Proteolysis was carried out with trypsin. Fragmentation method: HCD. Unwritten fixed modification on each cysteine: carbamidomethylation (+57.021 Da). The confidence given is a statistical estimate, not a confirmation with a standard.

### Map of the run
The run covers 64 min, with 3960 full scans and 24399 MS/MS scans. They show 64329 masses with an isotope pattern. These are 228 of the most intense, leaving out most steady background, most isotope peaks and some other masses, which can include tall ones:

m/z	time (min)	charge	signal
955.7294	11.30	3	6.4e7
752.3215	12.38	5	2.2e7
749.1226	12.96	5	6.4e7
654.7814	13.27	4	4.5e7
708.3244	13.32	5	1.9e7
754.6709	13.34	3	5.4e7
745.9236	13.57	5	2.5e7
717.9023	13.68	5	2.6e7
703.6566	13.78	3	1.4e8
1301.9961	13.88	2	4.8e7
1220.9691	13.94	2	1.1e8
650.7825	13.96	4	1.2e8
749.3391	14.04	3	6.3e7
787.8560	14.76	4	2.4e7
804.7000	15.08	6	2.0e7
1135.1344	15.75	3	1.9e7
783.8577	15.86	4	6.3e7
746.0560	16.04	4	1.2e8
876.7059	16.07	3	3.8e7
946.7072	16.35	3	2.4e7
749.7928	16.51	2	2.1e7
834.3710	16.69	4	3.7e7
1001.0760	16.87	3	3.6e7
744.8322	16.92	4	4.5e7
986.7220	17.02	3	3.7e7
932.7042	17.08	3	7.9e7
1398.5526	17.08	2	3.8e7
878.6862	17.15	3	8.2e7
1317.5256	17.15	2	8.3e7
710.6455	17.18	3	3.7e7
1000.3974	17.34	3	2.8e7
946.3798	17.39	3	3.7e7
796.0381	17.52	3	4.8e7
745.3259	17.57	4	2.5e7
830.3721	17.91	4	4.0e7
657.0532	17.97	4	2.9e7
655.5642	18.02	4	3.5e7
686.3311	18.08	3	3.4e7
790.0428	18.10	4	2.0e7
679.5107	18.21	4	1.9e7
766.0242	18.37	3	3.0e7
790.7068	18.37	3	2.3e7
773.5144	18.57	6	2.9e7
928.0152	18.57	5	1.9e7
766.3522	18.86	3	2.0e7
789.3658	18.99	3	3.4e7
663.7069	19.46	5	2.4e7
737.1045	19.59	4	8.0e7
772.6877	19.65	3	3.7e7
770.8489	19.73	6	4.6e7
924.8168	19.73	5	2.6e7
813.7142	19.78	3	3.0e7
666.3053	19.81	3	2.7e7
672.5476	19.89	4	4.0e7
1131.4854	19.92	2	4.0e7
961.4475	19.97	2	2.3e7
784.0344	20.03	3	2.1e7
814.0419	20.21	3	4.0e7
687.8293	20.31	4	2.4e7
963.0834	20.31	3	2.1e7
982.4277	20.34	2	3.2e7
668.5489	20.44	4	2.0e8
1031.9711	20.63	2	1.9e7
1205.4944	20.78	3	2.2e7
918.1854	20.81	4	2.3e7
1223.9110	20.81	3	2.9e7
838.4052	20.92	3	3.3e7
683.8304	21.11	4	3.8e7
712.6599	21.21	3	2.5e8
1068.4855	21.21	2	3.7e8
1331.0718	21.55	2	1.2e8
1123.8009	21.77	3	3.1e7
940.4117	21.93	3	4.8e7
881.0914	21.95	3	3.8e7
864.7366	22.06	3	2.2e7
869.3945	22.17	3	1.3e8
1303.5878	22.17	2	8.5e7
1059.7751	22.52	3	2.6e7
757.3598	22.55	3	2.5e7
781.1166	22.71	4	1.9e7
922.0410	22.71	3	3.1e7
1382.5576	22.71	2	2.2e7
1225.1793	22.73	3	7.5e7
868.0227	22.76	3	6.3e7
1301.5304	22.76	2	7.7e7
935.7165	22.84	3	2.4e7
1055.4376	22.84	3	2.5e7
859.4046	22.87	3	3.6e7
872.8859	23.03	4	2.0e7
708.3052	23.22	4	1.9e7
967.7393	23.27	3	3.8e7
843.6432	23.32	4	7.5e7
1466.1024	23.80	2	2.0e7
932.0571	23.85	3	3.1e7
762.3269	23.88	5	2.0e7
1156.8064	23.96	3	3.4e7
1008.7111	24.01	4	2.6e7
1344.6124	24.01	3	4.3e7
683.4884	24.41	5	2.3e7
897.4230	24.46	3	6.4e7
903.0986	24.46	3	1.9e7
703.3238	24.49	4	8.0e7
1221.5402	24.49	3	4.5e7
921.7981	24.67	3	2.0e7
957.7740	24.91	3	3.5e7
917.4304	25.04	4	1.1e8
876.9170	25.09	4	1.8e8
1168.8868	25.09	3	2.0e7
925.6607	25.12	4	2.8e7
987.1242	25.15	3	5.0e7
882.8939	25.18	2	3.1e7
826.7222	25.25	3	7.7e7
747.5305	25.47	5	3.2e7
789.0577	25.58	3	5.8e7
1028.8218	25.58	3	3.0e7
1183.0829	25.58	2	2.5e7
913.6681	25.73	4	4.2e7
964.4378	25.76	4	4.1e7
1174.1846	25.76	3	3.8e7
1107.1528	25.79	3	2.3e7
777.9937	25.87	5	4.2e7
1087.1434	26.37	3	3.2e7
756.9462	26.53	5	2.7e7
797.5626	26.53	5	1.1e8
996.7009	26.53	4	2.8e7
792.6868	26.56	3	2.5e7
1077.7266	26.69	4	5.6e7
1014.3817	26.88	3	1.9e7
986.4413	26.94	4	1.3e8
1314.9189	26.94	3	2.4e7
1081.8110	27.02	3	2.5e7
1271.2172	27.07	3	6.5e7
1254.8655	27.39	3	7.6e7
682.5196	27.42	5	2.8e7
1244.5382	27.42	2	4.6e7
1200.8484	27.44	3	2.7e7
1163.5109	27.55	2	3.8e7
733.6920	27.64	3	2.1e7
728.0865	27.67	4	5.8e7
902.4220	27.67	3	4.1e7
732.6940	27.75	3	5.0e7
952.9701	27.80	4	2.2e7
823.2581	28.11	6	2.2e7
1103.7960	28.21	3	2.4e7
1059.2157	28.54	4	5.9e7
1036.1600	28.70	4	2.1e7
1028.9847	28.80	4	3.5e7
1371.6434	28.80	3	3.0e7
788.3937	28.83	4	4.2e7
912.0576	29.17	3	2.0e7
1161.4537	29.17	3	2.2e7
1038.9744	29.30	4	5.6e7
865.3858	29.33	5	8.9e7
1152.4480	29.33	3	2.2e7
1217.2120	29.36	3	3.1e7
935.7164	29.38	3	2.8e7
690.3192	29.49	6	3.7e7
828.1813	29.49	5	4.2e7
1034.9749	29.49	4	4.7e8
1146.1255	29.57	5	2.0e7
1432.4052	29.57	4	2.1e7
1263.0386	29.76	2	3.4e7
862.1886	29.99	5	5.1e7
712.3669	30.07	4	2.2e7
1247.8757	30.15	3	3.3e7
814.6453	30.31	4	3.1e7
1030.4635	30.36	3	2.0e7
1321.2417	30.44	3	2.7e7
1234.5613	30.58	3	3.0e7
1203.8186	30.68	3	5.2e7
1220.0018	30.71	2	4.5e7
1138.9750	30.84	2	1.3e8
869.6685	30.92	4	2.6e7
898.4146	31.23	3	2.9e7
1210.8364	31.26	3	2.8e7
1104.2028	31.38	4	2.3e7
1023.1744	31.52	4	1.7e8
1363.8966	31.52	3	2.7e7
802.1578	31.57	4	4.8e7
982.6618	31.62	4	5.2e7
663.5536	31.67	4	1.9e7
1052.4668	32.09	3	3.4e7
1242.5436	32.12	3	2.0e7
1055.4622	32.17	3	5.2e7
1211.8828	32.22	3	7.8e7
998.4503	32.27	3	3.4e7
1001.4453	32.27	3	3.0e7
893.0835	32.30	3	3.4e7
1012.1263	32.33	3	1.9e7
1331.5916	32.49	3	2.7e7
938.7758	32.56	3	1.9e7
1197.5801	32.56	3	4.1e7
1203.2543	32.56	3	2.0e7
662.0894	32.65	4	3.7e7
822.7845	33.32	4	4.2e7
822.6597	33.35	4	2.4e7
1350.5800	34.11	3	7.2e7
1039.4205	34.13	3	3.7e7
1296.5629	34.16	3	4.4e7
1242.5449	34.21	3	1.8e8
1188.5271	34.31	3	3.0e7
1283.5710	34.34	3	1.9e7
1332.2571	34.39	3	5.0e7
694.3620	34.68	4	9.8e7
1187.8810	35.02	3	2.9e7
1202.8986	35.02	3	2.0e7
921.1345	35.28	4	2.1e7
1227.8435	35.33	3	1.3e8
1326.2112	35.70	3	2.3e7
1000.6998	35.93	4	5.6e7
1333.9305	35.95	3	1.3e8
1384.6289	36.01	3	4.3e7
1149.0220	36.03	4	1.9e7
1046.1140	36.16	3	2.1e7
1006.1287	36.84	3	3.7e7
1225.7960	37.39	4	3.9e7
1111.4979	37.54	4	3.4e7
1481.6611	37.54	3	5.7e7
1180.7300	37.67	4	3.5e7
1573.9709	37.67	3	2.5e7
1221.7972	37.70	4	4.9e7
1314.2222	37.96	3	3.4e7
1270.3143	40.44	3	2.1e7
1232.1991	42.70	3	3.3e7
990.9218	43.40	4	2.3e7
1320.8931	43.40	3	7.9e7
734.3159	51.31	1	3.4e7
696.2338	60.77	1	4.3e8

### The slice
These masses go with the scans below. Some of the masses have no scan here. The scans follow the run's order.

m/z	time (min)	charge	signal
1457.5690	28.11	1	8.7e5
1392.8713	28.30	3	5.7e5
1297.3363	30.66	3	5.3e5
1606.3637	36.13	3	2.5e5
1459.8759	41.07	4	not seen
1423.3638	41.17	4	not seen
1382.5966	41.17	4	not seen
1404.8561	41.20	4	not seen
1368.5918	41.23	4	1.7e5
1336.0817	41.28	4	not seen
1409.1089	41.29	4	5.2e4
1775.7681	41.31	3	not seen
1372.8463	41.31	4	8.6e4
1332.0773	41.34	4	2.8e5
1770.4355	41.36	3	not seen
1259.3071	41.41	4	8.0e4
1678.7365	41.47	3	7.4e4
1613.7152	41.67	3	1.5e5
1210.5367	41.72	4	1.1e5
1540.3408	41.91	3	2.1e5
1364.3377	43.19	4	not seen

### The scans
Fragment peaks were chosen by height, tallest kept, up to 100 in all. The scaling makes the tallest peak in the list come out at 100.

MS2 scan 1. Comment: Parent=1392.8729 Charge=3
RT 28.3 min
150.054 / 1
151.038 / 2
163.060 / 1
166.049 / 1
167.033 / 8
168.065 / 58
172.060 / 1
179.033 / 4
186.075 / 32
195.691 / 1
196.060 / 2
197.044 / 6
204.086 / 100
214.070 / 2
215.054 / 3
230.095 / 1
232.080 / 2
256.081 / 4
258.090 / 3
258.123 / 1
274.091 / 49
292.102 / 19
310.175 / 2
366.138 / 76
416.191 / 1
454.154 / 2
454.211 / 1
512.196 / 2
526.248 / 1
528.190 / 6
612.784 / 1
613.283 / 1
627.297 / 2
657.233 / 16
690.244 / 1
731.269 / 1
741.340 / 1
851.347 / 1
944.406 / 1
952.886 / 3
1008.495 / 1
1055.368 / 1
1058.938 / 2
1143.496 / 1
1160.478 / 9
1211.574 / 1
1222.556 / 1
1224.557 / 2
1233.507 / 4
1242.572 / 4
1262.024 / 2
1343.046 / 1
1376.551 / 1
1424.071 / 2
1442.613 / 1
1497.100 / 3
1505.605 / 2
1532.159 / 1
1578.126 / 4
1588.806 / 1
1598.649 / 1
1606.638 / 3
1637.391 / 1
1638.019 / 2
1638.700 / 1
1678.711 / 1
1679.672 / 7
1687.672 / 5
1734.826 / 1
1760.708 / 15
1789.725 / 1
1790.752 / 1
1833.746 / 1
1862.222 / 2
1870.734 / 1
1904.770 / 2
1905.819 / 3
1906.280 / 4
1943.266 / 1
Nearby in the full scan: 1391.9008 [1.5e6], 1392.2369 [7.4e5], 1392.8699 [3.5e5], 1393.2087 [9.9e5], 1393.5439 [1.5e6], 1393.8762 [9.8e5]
Interpretation: AWGTPCEM(+15.99)CPAVN(+2059.73)TSEYK (prob. 0.90)
Annotated peaks: 310.175 is y2 +YK, 526.248 is y4 +SE, 627.297 is y5 +T, 741.340 is y6 +N, 1008.495 is y9 +PAV, 851.347 is y14^2+, 258.123 is b2 +AW, 416.191 is b4 +GT, 168.065 is ox HexNAc-2H2O, 186.075 is ox HexNAc-H2O, 204.086 is ox HexNAc, 274.091 is ox NeuAc-H2O, 292.102 is ox NeuAc, 366.138 is ox HexHexNAc, 512.196 is ox HexHexNAcFuc, 528.190 is ox Hex2HexNAc, 657.233 is ox HexHexNAcNeuAc, 1058.938 is Y0^2+, 1160.478 is Y1^2+, 1233.507 is Y1+Fuc^2+, 1262.024 is Y2^2+, 1343.046 is Y3^2+, 1424.071 is Y4^2+, 230.095 is internal-PC-CO, 258.090 is internal-PC

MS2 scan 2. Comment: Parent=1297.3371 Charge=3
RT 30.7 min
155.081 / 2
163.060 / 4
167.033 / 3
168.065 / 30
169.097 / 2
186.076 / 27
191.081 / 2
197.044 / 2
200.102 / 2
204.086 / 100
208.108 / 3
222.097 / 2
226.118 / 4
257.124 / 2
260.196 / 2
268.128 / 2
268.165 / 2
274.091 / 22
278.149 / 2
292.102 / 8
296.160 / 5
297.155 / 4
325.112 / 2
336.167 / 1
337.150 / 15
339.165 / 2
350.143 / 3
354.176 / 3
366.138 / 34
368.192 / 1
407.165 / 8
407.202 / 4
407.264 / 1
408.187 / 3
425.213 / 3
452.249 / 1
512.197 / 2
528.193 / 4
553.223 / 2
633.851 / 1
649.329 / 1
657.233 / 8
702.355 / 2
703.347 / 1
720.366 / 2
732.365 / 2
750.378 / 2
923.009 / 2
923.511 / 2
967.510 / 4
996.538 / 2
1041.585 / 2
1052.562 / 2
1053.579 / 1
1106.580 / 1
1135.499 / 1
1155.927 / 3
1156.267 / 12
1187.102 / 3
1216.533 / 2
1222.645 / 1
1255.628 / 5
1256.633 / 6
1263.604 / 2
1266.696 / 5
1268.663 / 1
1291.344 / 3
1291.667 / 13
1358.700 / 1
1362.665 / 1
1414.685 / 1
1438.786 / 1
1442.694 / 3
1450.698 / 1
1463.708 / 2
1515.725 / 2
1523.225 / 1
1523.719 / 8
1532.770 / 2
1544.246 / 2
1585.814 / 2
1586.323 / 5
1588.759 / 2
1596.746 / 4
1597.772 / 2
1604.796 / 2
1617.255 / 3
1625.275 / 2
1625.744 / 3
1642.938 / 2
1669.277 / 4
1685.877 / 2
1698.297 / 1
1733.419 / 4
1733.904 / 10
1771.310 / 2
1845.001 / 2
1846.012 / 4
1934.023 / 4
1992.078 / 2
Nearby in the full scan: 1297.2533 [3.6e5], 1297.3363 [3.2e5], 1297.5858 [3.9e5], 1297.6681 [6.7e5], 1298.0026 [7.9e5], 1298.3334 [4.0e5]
Interpretation: QPQAPPTPQQTPSTQAQGLPAQAQATPQHQQQLFLK (prob. 0.90)
Annotated peaks: 260.196 is y2 +LK, 407.264 is y3 +F, 1041.585 is y8, 1266.696 is y10 +PQ, 633.851 is y10^2+, 1438.786 is y12 +AT, 1934.023 is y17, 967.510 is y17^2+, 1052.562 is y19^2+ +GL, 1358.700 is y25^2+, 1585.814 is y29^2+, 226.118 is b2 +QP, 354.176 is b3 +Q, 425.213 is b4 +A, 720.366 is b7 +PPT, 208.108 is b2-H2O, 336.167 is b3-H2O, 337.150 is b3-NH3, 407.202 is b4-H2O, 408.187 is b4-NH3, 702.355 is b7-H2O, 703.347 is b7-NH3, 1442.694 is b14-NH3, 1291.344 is parent-H2O^3+, 1291.667 is parent-NH3^3+, 1586.323 is y29^2+ M+1

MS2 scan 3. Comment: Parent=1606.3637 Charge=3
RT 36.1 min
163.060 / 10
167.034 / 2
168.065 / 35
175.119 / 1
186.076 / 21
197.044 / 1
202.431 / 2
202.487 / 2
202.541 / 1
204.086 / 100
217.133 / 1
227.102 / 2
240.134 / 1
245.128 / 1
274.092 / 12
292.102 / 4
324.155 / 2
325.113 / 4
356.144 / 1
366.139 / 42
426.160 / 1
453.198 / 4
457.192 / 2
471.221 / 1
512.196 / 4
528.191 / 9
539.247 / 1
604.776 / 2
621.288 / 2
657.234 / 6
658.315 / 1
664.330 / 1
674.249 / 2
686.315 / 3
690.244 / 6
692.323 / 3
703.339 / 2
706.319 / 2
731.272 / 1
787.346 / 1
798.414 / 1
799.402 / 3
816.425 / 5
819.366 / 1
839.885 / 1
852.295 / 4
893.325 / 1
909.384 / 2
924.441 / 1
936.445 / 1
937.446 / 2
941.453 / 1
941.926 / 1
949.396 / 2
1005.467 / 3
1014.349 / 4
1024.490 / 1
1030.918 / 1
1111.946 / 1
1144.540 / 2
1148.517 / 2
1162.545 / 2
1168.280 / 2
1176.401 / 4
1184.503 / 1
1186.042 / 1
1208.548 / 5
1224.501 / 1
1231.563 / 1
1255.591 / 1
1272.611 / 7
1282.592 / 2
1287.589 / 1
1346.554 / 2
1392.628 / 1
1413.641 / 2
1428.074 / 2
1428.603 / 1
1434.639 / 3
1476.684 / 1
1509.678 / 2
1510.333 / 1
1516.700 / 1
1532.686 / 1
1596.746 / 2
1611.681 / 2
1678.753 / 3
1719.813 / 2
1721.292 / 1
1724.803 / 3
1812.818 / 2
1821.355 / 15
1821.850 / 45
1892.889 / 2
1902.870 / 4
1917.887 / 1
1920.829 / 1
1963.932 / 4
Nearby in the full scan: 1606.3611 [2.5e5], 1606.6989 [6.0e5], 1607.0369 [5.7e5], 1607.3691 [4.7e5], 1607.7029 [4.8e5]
Interpretation: FLDNGGVLPTEEPPEEPAAPFPEPPANSTM(+15.99)GSK with an N-glycan of about 1378 Da, composition not settled (prob. 0.90)
Annotated peaks: 539.247 is y5, 1005.467 is y10, 1231.563 is y12 +PE, 1148.517 is y22^2+, 703.339 is b7, 816.425 is b8 +L, 1272.611 is b12, 1724.803 is b16, 1821.850 is b17 +P, 1892.889 is b18 +A, 1963.932 is b19 +A, 686.315 is b7-NH3, 798.414 is b8-H2O, 799.402 is b8-NH3, 1255.591 is b12-NH3, 168.065 is ox HexNAc-2H2O, 186.076 is ox HexNAc-H2O, 204.086 is ox HexNAc, 366.139 is ox HexHexNAc, 528.191 is ox Hex2HexNAc, 1719.813 is Y0^2+, 1821.355 is Y1^2+, 217.133 is internal-PF-CO, 227.102 is internal-EP, 240.134 is internal-PAA, 245.128 is internal-PF, 324.155 is internal-EPP, 356.144 is internal-EEP, 453.198 is internal-EEPP, 457.192 is internal-PTEE, 471.221 is internal-PFPE, 621.288 is internal-PPEEPA

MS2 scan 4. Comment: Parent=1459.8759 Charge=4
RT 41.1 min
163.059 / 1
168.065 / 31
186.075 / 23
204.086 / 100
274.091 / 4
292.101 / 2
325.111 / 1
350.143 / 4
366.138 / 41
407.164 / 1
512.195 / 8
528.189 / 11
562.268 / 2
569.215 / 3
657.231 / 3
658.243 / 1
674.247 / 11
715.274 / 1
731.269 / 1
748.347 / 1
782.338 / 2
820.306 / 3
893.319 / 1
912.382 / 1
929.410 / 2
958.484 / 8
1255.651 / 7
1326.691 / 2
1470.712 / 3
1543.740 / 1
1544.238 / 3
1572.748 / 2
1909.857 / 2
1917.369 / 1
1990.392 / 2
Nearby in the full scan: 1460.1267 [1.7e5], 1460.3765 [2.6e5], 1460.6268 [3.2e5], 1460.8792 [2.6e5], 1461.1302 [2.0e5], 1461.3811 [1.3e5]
Interpretation: NPNNDQVFPNGTLAPSIPIWGGSWR carrying about 3098 Da of N-glycan of unsettled composition, taking the precursor as the M+1 isotope peak (prob. 0.90)
Annotated peaks: 562.268 is y5, 748.347 is y6 +W, 958.484 is y8 +PI, 1255.651 is y11 +PSI, 1326.691 is y12 +A, 782.338 is b7, 929.410 is b8 +F, 912.382 is b8-NH3, 168.065 is ox HexNAc-2H2O, 186.075 is ox HexNAc-H2O, 204.086 is ox HexNAc, 274.091 is ox NeuAc-H2O, 292.101 is ox NeuAc, 366.138 is ox HexHexNAc, 512.195 is ox HexHexNAcFuc, 528.189 is ox Hex2HexNAc, 657.231 is ox HexHexNAcNeuAc, 1470.712 is Y1^2+, 1543.740 is Y1+Fuc^2+, 1544.238 is Y1+Fuc^2+ M+1

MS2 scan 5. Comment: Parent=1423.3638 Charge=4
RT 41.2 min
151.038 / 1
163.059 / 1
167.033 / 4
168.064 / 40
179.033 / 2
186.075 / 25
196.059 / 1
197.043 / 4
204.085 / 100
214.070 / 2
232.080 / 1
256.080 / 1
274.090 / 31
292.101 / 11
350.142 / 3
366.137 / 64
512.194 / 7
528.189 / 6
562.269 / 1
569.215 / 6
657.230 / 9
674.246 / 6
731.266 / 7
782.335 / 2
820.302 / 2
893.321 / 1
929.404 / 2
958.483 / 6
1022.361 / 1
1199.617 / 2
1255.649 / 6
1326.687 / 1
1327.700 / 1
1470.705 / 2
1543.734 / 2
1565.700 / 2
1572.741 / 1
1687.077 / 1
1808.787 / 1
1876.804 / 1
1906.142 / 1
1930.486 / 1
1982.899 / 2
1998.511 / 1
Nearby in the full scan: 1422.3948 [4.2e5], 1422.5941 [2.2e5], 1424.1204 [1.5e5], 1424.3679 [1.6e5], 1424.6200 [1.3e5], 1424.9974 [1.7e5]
Interpretation: NPNNDQVFPN(+2952.05)GTLAPSIPIWGGSWR via the M+1 peak (prob. 0.90)
Annotated peaks: 562.269 is y5, 958.483 is y8 +PIW, 1255.649 is y11 +PSI, 1326.687 is y12 +A, 782.335 is b7, 929.404 is b8 +F, 168.064 is ox HexNAc-2H2O, 186.075 is ox HexNAc-H2O, 204.085 is ox HexNAc, 274.090 is ox NeuAc-H2O, 292.101 is ox NeuAc, 366.137 is ox HexHexNAc, 512.194 is ox HexHexNAcFuc, 528.189 is ox Hex2HexNAc, 657.230 is ox HexHexNAcNeuAc, 1470.705 is Y1^2+, 1543.734 is Y1+Fuc^2+, 1327.700 is y12 M+1

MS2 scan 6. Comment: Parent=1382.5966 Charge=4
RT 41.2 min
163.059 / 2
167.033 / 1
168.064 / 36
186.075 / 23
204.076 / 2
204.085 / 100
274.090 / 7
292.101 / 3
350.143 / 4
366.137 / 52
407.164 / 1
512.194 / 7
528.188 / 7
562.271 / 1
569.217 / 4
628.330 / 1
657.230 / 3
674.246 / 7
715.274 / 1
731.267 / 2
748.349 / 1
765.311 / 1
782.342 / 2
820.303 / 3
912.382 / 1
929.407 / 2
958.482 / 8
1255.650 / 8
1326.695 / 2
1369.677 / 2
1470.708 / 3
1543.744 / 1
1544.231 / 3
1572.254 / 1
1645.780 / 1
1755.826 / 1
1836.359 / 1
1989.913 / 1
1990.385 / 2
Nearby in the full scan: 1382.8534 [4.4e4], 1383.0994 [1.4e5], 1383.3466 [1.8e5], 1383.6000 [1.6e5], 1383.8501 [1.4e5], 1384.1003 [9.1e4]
Interpretation: NPNNDQVFPN(+2790.00)GTLAPSIPIWGGSWR (prob. 0.90)
Annotated peaks: 562.271 is y5, 748.349 is y6 +W, 958.482 is y8 +PI, 1255.650 is y11 +PSI, 628.330 is y11^2+, 1326.695 is y12 +A, 782.342 is b7, 929.407 is b8 +F, 765.311 is b7-NH3, 912.382 is b8-NH3, 168.064 is ox HexNAc-2H2O, 186.075 is ox HexNAc-H2O, 204.085 is ox HexNAc, 274.090 is ox NeuAc-H2O, 292.101 is ox NeuAc, 366.137 is ox HexHexNAc, 512.194 is ox HexHexNAcFuc, 528.188 is ox Hex2HexNAc, 657.230 is ox HexHexNAcNeuAc, 1470.708 is Y1^2+, 1543.744 is Y1+Fuc^2+, 1572.254 is Y2^2+

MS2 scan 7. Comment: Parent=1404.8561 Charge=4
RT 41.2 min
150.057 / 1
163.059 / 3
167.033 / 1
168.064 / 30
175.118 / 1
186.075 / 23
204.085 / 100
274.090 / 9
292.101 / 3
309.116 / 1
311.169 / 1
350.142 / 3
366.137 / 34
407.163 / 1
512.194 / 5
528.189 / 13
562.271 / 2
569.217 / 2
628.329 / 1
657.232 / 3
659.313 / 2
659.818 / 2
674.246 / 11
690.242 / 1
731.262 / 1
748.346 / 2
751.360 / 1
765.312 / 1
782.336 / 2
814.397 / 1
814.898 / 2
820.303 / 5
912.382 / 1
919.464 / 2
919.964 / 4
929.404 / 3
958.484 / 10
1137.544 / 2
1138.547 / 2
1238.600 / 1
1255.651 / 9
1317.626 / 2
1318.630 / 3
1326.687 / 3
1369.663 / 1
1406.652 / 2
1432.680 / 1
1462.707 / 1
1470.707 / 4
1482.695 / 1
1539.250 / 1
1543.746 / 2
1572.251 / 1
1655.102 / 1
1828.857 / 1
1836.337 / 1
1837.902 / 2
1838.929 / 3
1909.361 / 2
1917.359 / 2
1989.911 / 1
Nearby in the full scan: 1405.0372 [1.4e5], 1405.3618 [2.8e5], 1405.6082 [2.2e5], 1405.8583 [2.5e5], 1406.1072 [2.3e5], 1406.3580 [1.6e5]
Interpretation: NPNNDQVFPN(+2878.02)GTLAPSIPIWGGSWR via the M+1 peak (prob. 0.90)
Annotated peaks: 175.118 is y1 +R, 562.271 is y5, 748.346 is y6 +W, 958.484 is y8 +PI, 1255.651 is y11 +PSI, 628.329 is y11^2+, 1326.687 is y12 +A, 782.336 is b7, 929.404 is b8 +F, 1482.695 is b14, 309.116 is b3-NH3, 765.312 is b7-NH3, 912.382 is b8-NH3, 168.064 is ox HexNAc-2H2O, 186.075 is ox HexNAc-H2O, 204.085 is ox HexNAc, 274.090 is ox NeuAc-H2O, 292.101 is ox NeuAc, 366.137 is ox HexHexNAc, 512.194 is ox HexHexNAcFuc, 528.189 is ox Hex2HexNAc, 657.232 is ox HexHexNAcNeuAc, 1470.707 is Y1^2+, 1543.746 is Y1+Fuc^2+, 1572.251 is Y2^2+

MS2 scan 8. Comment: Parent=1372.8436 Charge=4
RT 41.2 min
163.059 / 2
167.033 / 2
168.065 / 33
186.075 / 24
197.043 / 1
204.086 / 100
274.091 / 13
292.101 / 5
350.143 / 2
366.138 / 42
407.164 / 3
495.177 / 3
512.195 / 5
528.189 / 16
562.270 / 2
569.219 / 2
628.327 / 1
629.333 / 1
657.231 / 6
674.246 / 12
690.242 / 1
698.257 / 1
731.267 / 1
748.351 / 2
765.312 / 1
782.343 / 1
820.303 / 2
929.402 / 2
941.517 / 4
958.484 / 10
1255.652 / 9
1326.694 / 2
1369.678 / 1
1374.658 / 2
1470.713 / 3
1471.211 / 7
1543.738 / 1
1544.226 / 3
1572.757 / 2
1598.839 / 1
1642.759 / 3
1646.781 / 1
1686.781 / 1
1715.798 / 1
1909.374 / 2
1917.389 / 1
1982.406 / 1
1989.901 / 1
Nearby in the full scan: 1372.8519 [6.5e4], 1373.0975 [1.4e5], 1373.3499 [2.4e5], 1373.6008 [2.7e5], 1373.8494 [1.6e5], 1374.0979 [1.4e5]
Interpretation: NPNNDQVFPN(+2748.97)GTLAPSIPIWGGSWR via the M+2 peak (prob. 0.90)
Annotated peaks: 562.270 is y5, 748.351 is y6 +W, 958.484 is y8 +PI, 1255.652 is y11 +PSI, 628.327 is y11^2+, 1326.694 is y12 +A, 782.343 is b7, 929.402 is b8 +F, 765.312 is b7-NH3, 168.065 is ox HexNAc-2H2O, 186.075 is ox HexNAc-H2O, 204.086 is ox HexNAc, 274.091 is ox NeuAc-H2O, 292.101 is ox NeuAc, 366.138 is ox HexHexNAc, 512.195 is ox HexHexNAcFuc, 528.189 is ox Hex2HexNAc, 657.231 is ox HexHexNAcNeuAc, 1470.713 is Y1^2+, 1543.738 is Y1+Fuc^2+, 1471.211 is Y1^2+ M+1

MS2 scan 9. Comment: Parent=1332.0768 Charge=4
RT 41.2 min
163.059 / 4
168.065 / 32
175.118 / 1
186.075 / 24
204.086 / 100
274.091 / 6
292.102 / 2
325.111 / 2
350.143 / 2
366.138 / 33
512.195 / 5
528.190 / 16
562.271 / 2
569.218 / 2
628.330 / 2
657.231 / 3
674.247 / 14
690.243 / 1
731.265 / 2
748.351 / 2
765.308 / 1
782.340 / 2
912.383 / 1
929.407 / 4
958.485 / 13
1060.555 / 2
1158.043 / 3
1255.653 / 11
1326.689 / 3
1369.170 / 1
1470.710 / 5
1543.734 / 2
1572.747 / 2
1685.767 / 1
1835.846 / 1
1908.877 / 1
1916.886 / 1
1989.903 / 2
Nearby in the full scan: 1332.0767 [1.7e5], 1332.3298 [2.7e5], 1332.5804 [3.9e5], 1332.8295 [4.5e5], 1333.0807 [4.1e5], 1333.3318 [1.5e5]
Interpretation: NPNNDQVFPN(+2586.92)GTLAPSIPIWGGSWR via the M+1 peak (prob. 0.90)
Annotated peaks: 175.118 is y1 +R, 562.271 is y5, 748.351 is y6 +W, 958.485 is y8 +PI, 1255.653 is y11 +PSI, 628.330 is y11^2+, 1326.689 is y12 +A, 782.340 is b7, 929.407 is b8 +F, 765.308 is b7-NH3, 912.383 is b8-NH3, 168.065 is ox HexNAc-2H2O, 186.075 is ox HexNAc-H2O, 204.086 is ox HexNAc, 274.091 is ox NeuAc-H2O, 292.102 is ox NeuAc, 366.138 is ox HexHexNAc, 512.195 is ox HexHexNAcFuc, 528.190 is ox Hex2HexNAc, 657.231 is ox HexHexNAcNeuAc, 1369.170 is Y0^2+, 1470.710 is Y1^2+, 1543.734 is Y1+Fuc^2+

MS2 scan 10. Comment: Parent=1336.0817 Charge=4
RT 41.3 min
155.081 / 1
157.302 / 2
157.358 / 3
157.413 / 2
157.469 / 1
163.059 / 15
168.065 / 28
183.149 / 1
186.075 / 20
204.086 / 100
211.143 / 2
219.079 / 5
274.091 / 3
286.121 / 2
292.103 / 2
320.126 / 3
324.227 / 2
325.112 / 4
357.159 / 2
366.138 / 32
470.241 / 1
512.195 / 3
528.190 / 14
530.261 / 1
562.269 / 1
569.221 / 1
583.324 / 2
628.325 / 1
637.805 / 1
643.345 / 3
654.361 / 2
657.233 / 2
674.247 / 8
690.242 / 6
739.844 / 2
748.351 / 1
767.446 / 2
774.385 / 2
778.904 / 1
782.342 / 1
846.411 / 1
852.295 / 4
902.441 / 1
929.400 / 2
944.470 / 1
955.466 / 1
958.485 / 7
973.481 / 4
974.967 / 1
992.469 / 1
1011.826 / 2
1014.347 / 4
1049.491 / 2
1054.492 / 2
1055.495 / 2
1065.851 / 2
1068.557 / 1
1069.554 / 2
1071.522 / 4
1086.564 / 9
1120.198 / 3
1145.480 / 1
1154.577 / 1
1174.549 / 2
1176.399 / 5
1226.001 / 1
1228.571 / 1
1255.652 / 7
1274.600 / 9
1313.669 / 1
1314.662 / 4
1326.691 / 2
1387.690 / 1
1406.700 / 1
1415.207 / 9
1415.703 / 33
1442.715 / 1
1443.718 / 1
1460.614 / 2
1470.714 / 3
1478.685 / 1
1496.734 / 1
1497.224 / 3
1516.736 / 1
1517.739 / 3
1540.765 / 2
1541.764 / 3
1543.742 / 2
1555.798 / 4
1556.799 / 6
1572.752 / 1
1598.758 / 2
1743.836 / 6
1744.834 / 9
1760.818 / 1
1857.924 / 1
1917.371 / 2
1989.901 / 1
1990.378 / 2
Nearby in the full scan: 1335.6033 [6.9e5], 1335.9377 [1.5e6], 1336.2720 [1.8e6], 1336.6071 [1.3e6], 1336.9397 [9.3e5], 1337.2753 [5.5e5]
Interpretation: NPNNDQVFPNGTLAPSIPIWGGSWR, glycosylated (about 2604 Da of glycan, composition uncertain) (prob. 0.90)
Annotated peaks: 562.269 is y5, 748.351 is y6 +W, 958.485 is y8 +PI, 1255.652 is y11 +PSI, 628.325 is y11^2+, 1326.691 is y12 +A, 782.342 is b7, 929.400 is b8 +F, 168.065 is ox HexNAc-2H2O, 186.075 is ox HexNAc-H2O, 204.086 is ox HexNAc, 366.138 is ox HexHexNAc, 512.195 is ox HexHexNAcFuc, 528.190 is ox Hex2HexNAc, 1470.714 is Y1^2+, 1543.742 is Y1+Fuc^2+, 183.149 is internal-IP-CO, 211.143 is internal-IP, 324.227 is internal-IPI

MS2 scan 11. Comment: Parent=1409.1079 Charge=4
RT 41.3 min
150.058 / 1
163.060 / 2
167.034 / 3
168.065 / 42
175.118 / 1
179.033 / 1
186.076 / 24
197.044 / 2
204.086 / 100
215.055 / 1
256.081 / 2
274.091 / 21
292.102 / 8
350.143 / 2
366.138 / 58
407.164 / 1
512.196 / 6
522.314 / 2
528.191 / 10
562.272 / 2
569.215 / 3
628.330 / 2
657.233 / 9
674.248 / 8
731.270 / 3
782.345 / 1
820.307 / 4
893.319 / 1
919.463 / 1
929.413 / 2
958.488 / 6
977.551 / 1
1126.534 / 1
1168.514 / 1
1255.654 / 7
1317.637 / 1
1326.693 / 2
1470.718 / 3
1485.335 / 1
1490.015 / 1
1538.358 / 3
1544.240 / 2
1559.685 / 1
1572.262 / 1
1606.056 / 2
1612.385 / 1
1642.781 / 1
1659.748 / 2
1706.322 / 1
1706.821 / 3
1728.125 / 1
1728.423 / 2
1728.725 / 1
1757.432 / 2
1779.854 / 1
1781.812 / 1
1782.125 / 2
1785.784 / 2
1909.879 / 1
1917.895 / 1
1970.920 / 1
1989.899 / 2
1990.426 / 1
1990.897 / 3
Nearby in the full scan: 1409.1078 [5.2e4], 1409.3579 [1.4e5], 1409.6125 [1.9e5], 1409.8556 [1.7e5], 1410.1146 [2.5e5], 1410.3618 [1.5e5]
Interpretation: NPNNDQVFPNGTLAPSIPIWGGSWR carrying about 2895 Da of N-glycan of unsettled composition, taking the precursor as the M+1 isotope peak (prob. 0.90)
Annotated peaks: 175.118 is y1 +R, 562.272 is y5, 958.488 is y8 +PIW, 1255.654 is y11 +PSI, 628.330 is y11^2+, 1326.693 is y12 +A, 782.345 is b7, 929.413 is b8 +F, 1779.854 is b17, 168.065 is ox HexNAc-2H2O, 186.076 is ox HexNAc-H2O, 204.086 is ox HexNAc, 274.091 is ox NeuAc-H2O, 292.102 is ox NeuAc, 366.138 is ox HexHexNAc, 512.196 is ox HexHexNAcFuc, 528.191 is ox Hex2HexNAc, 657.233 is ox HexHexNAcNeuAc, 1470.718 is Y1^2+, 1572.262 is Y2^2+

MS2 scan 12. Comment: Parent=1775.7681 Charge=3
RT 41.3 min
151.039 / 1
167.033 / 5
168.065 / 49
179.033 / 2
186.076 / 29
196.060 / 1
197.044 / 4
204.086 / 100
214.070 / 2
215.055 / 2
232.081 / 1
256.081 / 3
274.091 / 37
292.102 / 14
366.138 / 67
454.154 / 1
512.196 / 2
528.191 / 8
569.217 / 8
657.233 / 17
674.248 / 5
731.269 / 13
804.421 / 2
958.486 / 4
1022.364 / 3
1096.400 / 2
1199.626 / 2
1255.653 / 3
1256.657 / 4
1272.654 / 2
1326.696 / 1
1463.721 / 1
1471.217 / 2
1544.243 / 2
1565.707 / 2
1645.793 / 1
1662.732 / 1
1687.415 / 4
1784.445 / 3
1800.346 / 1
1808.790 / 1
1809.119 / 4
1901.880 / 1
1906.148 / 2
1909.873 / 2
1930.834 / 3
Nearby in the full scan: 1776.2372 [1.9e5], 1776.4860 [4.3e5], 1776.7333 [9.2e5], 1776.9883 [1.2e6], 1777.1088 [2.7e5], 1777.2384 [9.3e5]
Interpretation: no confident match

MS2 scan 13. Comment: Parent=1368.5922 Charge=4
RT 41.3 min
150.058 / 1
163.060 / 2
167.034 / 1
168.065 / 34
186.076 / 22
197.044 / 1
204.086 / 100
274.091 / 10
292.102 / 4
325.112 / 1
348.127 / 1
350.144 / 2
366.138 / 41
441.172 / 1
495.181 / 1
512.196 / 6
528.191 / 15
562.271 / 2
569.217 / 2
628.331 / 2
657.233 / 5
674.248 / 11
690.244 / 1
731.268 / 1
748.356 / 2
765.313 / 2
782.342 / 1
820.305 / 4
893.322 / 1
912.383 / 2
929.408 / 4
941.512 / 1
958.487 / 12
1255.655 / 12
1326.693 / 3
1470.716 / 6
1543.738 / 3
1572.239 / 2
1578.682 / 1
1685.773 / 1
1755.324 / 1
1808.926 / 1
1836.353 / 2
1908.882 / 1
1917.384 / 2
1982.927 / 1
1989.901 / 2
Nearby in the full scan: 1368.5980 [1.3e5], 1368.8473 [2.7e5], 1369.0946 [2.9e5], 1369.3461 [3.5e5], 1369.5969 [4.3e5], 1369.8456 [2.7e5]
Interpretation: NPNNDQVFPNGTLAPSIPIWGGSWR with an N-glycan of about 2733 Da, composition not settled, taking the precursor as the M+1 isotope peak (prob. 0.90)
Annotated peaks: 562.271 is y5, 748.356 is y6 +W, 958.487 is y8 +PI, 1255.655 is y11 +PSI, 628.331 is y11^2+, 1326.693 is y12 +A, 1808.926 is y17, 782.342 is b7, 929.408 is b8 +F, 765.313 is b7-NH3, 912.383 is b8-NH3, 168.065 is ox HexNAc-2H2O, 186.076 is ox HexNAc-H2O, 204.086 is ox HexNAc, 274.091 is ox NeuAc-H2O, 292.102 is ox NeuAc, 366.138 is ox HexHexNAc, 512.196 is ox HexHexNAcFuc, 528.191 is ox Hex2HexNAc, 657.233 is ox HexHexNAcNeuAc, 1470.716 is Y1^2+, 1543.738 is Y1+Fuc^2+, 1572.239 is Y2^2+, 441.172 is internal-PNND

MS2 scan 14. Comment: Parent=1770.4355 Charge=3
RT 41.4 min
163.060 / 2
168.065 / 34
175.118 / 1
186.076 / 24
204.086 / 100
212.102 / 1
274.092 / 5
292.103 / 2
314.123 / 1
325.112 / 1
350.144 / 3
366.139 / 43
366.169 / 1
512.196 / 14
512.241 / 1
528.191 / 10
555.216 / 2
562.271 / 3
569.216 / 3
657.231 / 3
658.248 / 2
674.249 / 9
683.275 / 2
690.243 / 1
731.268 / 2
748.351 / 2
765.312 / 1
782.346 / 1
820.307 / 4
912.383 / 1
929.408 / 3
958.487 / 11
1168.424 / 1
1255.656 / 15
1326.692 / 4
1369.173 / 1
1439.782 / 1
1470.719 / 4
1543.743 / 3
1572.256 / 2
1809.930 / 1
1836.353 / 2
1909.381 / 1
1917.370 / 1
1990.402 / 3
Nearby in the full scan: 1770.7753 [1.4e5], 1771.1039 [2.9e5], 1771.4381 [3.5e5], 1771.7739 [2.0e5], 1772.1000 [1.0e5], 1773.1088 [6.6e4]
Interpretation: NPNNDQVFPNGTLAPSIPIWGGSWR, glycosylated (about 2571 Da of glycan, composition uncertain), taking the precursor as the M+1 isotope peak (prob. 0.90)
Annotated peaks: 175.118 is y1 +R, 562.271 is y5, 748.351 is y6 +W, 958.487 is y8 +PI, 1255.656 is y11 +PSI, 1326.692 is y12 +A, 1439.782 is y13 +L, 212.102 is b2 +NP, 555.216 is b5 +NND, 683.275 is b6 +Q, 782.346 is b7 +V, 929.408 is b8 +F, 366.169 is y6-NH3^2+, 765.312 is b7-NH3, 912.383 is b8-NH3, 168.065 is ox HexNAc-2H2O, 186.076 is ox HexNAc-H2O, 204.086 is ox HexNAc, 274.092 is ox NeuAc-H2O, 292.103 is ox NeuAc, 366.139 is ox HexHexNAc, 512.196 is ox HexHexNAcFuc, 528.191 is ox Hex2HexNAc, 657.231 is ox HexHexNAcNeuAc, 1369.173 is Y0^2+, 1470.719 is Y1^2+, 1543.743 is Y1+Fuc^2+, 1572.256 is Y2^2+

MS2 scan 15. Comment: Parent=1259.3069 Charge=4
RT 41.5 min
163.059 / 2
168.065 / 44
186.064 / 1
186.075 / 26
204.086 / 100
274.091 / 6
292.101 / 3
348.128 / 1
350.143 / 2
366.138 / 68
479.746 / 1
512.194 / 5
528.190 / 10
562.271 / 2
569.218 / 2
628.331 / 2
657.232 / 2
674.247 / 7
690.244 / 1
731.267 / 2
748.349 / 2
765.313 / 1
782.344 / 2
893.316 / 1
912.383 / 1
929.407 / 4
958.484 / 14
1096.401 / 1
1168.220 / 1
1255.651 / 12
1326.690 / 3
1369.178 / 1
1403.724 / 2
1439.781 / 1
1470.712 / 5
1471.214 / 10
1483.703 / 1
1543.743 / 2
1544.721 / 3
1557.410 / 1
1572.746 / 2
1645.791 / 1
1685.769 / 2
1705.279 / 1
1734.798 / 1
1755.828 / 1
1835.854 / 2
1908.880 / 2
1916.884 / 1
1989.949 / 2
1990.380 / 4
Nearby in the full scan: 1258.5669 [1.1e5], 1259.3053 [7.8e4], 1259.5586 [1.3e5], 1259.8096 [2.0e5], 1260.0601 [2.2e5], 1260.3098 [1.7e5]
Interpretation: NPNNDQVFPNGTLAPSIPIWGGSWR with an N-glycan of about 2296 Da, composition not settled, taking the precursor as the M+1 isotope peak (prob. 0.90)
Annotated peaks: 562.271 is y5, 748.349 is y6 +W, 958.484 is y8 +PI, 479.746 is y8^2+, 1255.651 is y11 +PSI, 628.331 is y11^2+, 1326.690 is y12 +A, 1439.781 is y13 +L, 782.344 is b7, 929.407 is b8 +F, 765.313 is b7-NH3, 912.383 is b8-NH3, 168.065 is ox HexNAc-2H2O, 186.075 is ox HexNAc-H2O, 204.086 is ox HexNAc, 366.138 is ox HexHexNAc, 512.194 is ox HexHexNAcFuc, 528.190 is ox Hex2HexNAc, 1369.178 is Y0^2+, 1470.712 is Y1^2+, 1543.743 is Y1+Fuc^2+, 1471.214 is Y1^2+ M+1

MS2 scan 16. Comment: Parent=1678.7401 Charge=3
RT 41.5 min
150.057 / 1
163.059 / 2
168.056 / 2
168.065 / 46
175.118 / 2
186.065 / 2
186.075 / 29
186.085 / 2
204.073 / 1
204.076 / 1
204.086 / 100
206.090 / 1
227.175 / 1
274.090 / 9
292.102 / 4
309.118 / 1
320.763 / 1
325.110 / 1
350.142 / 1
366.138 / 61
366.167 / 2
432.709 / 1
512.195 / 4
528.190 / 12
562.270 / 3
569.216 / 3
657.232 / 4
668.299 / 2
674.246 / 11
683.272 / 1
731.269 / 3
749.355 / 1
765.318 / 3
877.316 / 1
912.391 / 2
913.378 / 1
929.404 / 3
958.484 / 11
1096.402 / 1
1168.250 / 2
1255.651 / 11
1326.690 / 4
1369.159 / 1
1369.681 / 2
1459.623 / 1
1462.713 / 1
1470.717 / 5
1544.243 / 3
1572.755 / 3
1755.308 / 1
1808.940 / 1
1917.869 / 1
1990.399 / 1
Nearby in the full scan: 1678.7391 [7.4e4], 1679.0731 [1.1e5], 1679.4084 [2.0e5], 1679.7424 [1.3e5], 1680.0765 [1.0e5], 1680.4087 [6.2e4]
Interpretation: NPNNDQVFPNGTLAPSIPIWGGSWR plus an N-glycan near 2296 Da; its composition is open, taking the precursor as the M+1 isotope peak (prob. 0.90)
Annotated peaks: 175.118 is y1 +R, 562.270 is y5, 958.484 is y8 +PIW, 1255.651 is y11 +PSI, 1326.690 is y12 +A, 1808.940 is y17, 683.272 is b6, 929.404 is b8 +VF, 366.167 is y6-NH3^2+, 309.118 is b3-NH3, 765.318 is b7-NH3, 168.065 is ox HexNAc-2H2O, 186.075 is ox HexNAc-H2O, 204.086 is ox HexNAc, 366.138 is ox HexHexNAc, 512.195 is ox HexHexNAcFuc, 528.190 is ox Hex2HexNAc, 1369.159 is Y0^2+, 1470.717 is Y1^2+, 668.299 is internal-PNNDQV

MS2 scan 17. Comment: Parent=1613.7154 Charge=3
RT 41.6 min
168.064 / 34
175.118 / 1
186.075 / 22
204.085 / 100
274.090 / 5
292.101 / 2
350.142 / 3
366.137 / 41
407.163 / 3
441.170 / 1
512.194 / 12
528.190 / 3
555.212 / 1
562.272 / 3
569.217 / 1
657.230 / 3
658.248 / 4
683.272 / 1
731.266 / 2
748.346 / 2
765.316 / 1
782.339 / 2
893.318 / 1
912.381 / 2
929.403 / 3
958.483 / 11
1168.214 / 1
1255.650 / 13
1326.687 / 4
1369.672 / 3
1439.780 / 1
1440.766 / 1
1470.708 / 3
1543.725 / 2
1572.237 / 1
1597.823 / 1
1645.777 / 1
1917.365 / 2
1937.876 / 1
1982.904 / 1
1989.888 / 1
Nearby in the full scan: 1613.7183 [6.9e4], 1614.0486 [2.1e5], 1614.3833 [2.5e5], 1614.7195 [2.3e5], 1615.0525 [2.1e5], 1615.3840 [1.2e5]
Interpretation: NPNNDQVFPN(+2100.76)GTLAPSIPIWGGSWR via the M+1 peak (prob. 0.90)
Annotated peaks: 175.118 is y1 +R, 562.272 is y5, 748.346 is y6 +W, 958.483 is y8 +PI, 1255.650 is y11 +PSI, 1326.687 is y12 +A, 1439.780 is y13 +L, 1597.823 is y15 +GT, 555.212 is b5, 683.272 is b6 +Q, 782.339 is b7 +V, 929.403 is b8 +F, 765.316 is b7-NH3, 912.381 is b8-NH3, 168.064 is ox HexNAc-2H2O, 186.075 is ox HexNAc-H2O, 204.085 is ox HexNAc, 274.090 is ox NeuAc-H2O, 292.101 is ox NeuAc, 366.137 is ox HexHexNAc, 512.194 is ox HexHexNAcFuc, 528.190 is ox Hex2HexNAc, 657.230 is ox HexHexNAcNeuAc, 1470.708 is Y1^2+, 1543.725 is Y1+Fuc^2+, 1572.237 is Y2^2+, 441.170 is internal-PNND

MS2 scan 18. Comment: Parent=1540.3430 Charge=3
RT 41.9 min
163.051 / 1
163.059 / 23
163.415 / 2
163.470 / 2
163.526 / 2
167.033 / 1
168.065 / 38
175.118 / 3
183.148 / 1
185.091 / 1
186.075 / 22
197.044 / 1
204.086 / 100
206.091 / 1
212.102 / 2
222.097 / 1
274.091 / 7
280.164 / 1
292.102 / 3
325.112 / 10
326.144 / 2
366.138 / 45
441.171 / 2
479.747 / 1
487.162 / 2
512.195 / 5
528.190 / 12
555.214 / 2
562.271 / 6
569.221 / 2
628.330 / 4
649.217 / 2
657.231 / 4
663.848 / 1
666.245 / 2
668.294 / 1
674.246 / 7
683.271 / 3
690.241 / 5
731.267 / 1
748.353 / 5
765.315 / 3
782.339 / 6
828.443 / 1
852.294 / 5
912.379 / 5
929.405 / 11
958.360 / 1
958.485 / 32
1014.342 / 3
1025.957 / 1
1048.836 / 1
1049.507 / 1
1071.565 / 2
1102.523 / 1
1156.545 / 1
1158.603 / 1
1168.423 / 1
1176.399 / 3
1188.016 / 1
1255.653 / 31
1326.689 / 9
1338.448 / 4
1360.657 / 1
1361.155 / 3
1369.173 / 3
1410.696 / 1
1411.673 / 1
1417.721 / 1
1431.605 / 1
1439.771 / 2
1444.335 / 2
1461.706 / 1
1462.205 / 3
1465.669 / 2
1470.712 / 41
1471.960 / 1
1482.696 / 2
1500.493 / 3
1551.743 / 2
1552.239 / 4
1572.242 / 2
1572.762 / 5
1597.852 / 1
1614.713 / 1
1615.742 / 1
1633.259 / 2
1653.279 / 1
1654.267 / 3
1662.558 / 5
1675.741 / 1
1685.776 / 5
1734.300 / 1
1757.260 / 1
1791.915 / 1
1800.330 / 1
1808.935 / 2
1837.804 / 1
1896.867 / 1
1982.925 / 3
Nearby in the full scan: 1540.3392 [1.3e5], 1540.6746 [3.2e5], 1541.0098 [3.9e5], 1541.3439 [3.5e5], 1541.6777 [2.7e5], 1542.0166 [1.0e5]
Interpretation: NPNNDQVFPNGTLAPSIPIWGGSWR with an N-glycan of about 1882 Da, composition not settled (prob. 0.90)
Annotated peaks: 175.118 is y1 +R, 562.271 is y5, 748.353 is y6 +W, 958.485 is y8 +PI, 479.747 is y8^2+, 1071.565 is y9 +I, 1158.603 is y10 +S, 1255.653 is y11 +P, 628.330 is y11^2+, 1326.689 is y12 +A, 663.848 is y12^2+, 1439.771 is y13 +L, 1597.852 is y15 +GT, 1808.935 is y17 +PN, 212.102 is b2 +NP, 326.144 is b3 +N, 555.214 is b5 +ND, 683.271 is b6 +Q, 782.339 is b7 +V, 929.405 is b8 +F, 1482.696 is b14, 1791.915 is y17-NH3, 666.245 is b6-NH3, 765.315 is b7-NH3, 912.379 is b8-NH3, 1465.669 is b14-NH3, 168.065 is ox HexNAc-2H2O, 186.075 is ox HexNAc-H2O, 204.086 is ox HexNAc, 274.091 is ox NeuAc-H2O, 292.102 is ox NeuAc, 366.138 is ox HexHexNAc, 512.195 is ox HexHexNAcFuc, 528.190 is ox Hex2HexNAc, 657.231 is ox HexHexNAcNeuAc, 1102.523 is Y3^3+, 1156.545 is Y4^3+, 1369.173 is Y0^2+, 1470.712 is Y1^2+, 1572.242 is Y2^2+, 1653.279 is Y3^2+, 1734.300 is Y4^2+, 185.091 is internal-PS, 441.171 is internal-PNND, 668.294 is internal-PNNDQV

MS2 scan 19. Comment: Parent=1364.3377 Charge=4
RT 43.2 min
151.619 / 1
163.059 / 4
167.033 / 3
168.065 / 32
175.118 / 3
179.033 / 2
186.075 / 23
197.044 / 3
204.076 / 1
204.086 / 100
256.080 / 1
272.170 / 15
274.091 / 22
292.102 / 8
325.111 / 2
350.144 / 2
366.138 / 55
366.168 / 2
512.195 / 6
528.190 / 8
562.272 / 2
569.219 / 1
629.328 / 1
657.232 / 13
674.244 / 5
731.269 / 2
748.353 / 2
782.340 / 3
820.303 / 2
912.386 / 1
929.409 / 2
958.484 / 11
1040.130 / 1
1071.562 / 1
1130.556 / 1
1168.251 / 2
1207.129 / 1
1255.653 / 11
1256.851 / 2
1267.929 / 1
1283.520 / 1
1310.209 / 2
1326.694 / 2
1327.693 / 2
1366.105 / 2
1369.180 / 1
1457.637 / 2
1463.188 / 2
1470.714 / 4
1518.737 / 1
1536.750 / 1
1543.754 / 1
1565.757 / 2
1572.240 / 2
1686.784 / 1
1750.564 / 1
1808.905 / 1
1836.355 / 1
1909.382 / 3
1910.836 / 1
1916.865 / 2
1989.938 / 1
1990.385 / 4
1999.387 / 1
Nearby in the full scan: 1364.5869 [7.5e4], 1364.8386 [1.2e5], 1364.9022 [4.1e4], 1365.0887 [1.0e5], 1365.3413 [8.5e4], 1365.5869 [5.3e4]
Interpretation: NPNNDQVFPN(+2715.96)GTLAPSIPIWGGSWR via the M+1 peak (prob. 0.90)
Annotated peaks: 175.118 is y1 +R, 562.272 is y5, 748.353 is y6 +W, 958.484 is y8 +PI, 1071.562 is y9 +I, 1255.653 is y11 +PS, 1326.694 is y12 +A, 782.340 is b7, 929.409 is b8 +F, 366.168 is y6-NH3^2+, 912.386 is b8-NH3, 168.065 is ox HexNAc-2H2O, 186.075 is ox HexNAc-H2O, 204.086 is ox HexNAc, 274.091 is ox NeuAc-H2O, 292.102 is ox NeuAc, 366.138 is ox HexHexNAc, 512.195 is ox HexHexNAcFuc, 528.190 is ox Hex2HexNAc, 657.232 is ox HexHexNAcNeuAc, 1369.180 is Y0^2+, 1470.714 is Y1^2+, 1543.754 is Y1+Fuc^2+, 1572.240 is Y2^2+, 1327.693 is y12 M+1

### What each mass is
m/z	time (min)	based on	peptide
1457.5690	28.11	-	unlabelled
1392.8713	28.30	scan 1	AWGTPCEM(+15.99)CPAVN(+2059.73)TSEYK
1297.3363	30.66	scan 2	QPQAPPTPQQTPSTQAQGLPAQAQATPQHQQQLFLK
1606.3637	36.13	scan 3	FLDNGGVLPTEEPPEEPAAPFPEPPANSTM(+15.99)GSK plus an N-glycan near 1378 Da; its composition is open
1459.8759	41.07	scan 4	NPNNDQVFPNGTLAPSIPIWGGSWR carrying about 3098 Da of N-glycan of unsettled composition, taking the precursor as the M+1 isotope peak
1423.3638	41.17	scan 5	NPNNDQVFPN(+2952.05)GTLAPSIPIWGGSWR via the M+1 peak
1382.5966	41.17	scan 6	NPNNDQVFPN(+2790.00)GTLAPSIPIWGGSWR
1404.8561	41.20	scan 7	NPNNDQVFPN(+2878.02)GTLAPSIPIWGGSWR via the M+1 peak
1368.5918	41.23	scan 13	NPNNDQVFPNGTLAPSIPIWGGSWR carrying about 2733 Da of N-glycan of unsettled composition, taking the precursor as the M+1 isotope peak
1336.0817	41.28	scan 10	NPNNDQVFPNGTLAPSIPIWGGSWR plus an N-glycan near 2604 Da; its composition is open
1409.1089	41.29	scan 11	NPNNDQVFPNGTLAPSIPIWGGSWR plus an N-glycan near 2895 Da; its composition is open, taking the precursor as the M+1 isotope peak
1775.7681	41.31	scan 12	unlabelled
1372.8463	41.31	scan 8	NPNNDQVFPN(+2748.97)GTLAPSIPIWGGSWR via the M+2 peak
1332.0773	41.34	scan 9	NPNNDQVFPN(+2586.92)GTLAPSIPIWGGSWR via the M+1 peak
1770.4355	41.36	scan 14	NPNNDQVFPNGTLAPSIPIWGGSWR, glycosylated (about 2571 Da of glycan, composition uncertain), taking the precursor as the M+1 isotope peak
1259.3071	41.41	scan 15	NPNNDQVFPNGTLAPSIPIWGGSWR plus an N-glycan near 2296 Da; its composition is open, taking the precursor as the M+1 isotope peak
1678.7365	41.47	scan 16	NPNNDQVFPNGTLAPSIPIWGGSWR, glycosylated (about 2296 Da of glycan, composition uncertain), taking the precursor as the M+1 isotope peak
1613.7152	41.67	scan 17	NPNNDQVFPN(+2100.76)GTLAPSIPIWGGSWR via the M+1 peak
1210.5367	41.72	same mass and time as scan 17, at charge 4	NPNNDQVFPN(+2100.76)GTLAPSIPIWGGSWR via the M+1 peak
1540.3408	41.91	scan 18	NPNNDQVFPNGTLAPSIPIWGGSWR, glycosylated (about 1882 Da of glycan, composition uncertain)
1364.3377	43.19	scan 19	NPNNDQVFPN(+2715.96)GTLAPSIPIWGGSWR via the M+1 peak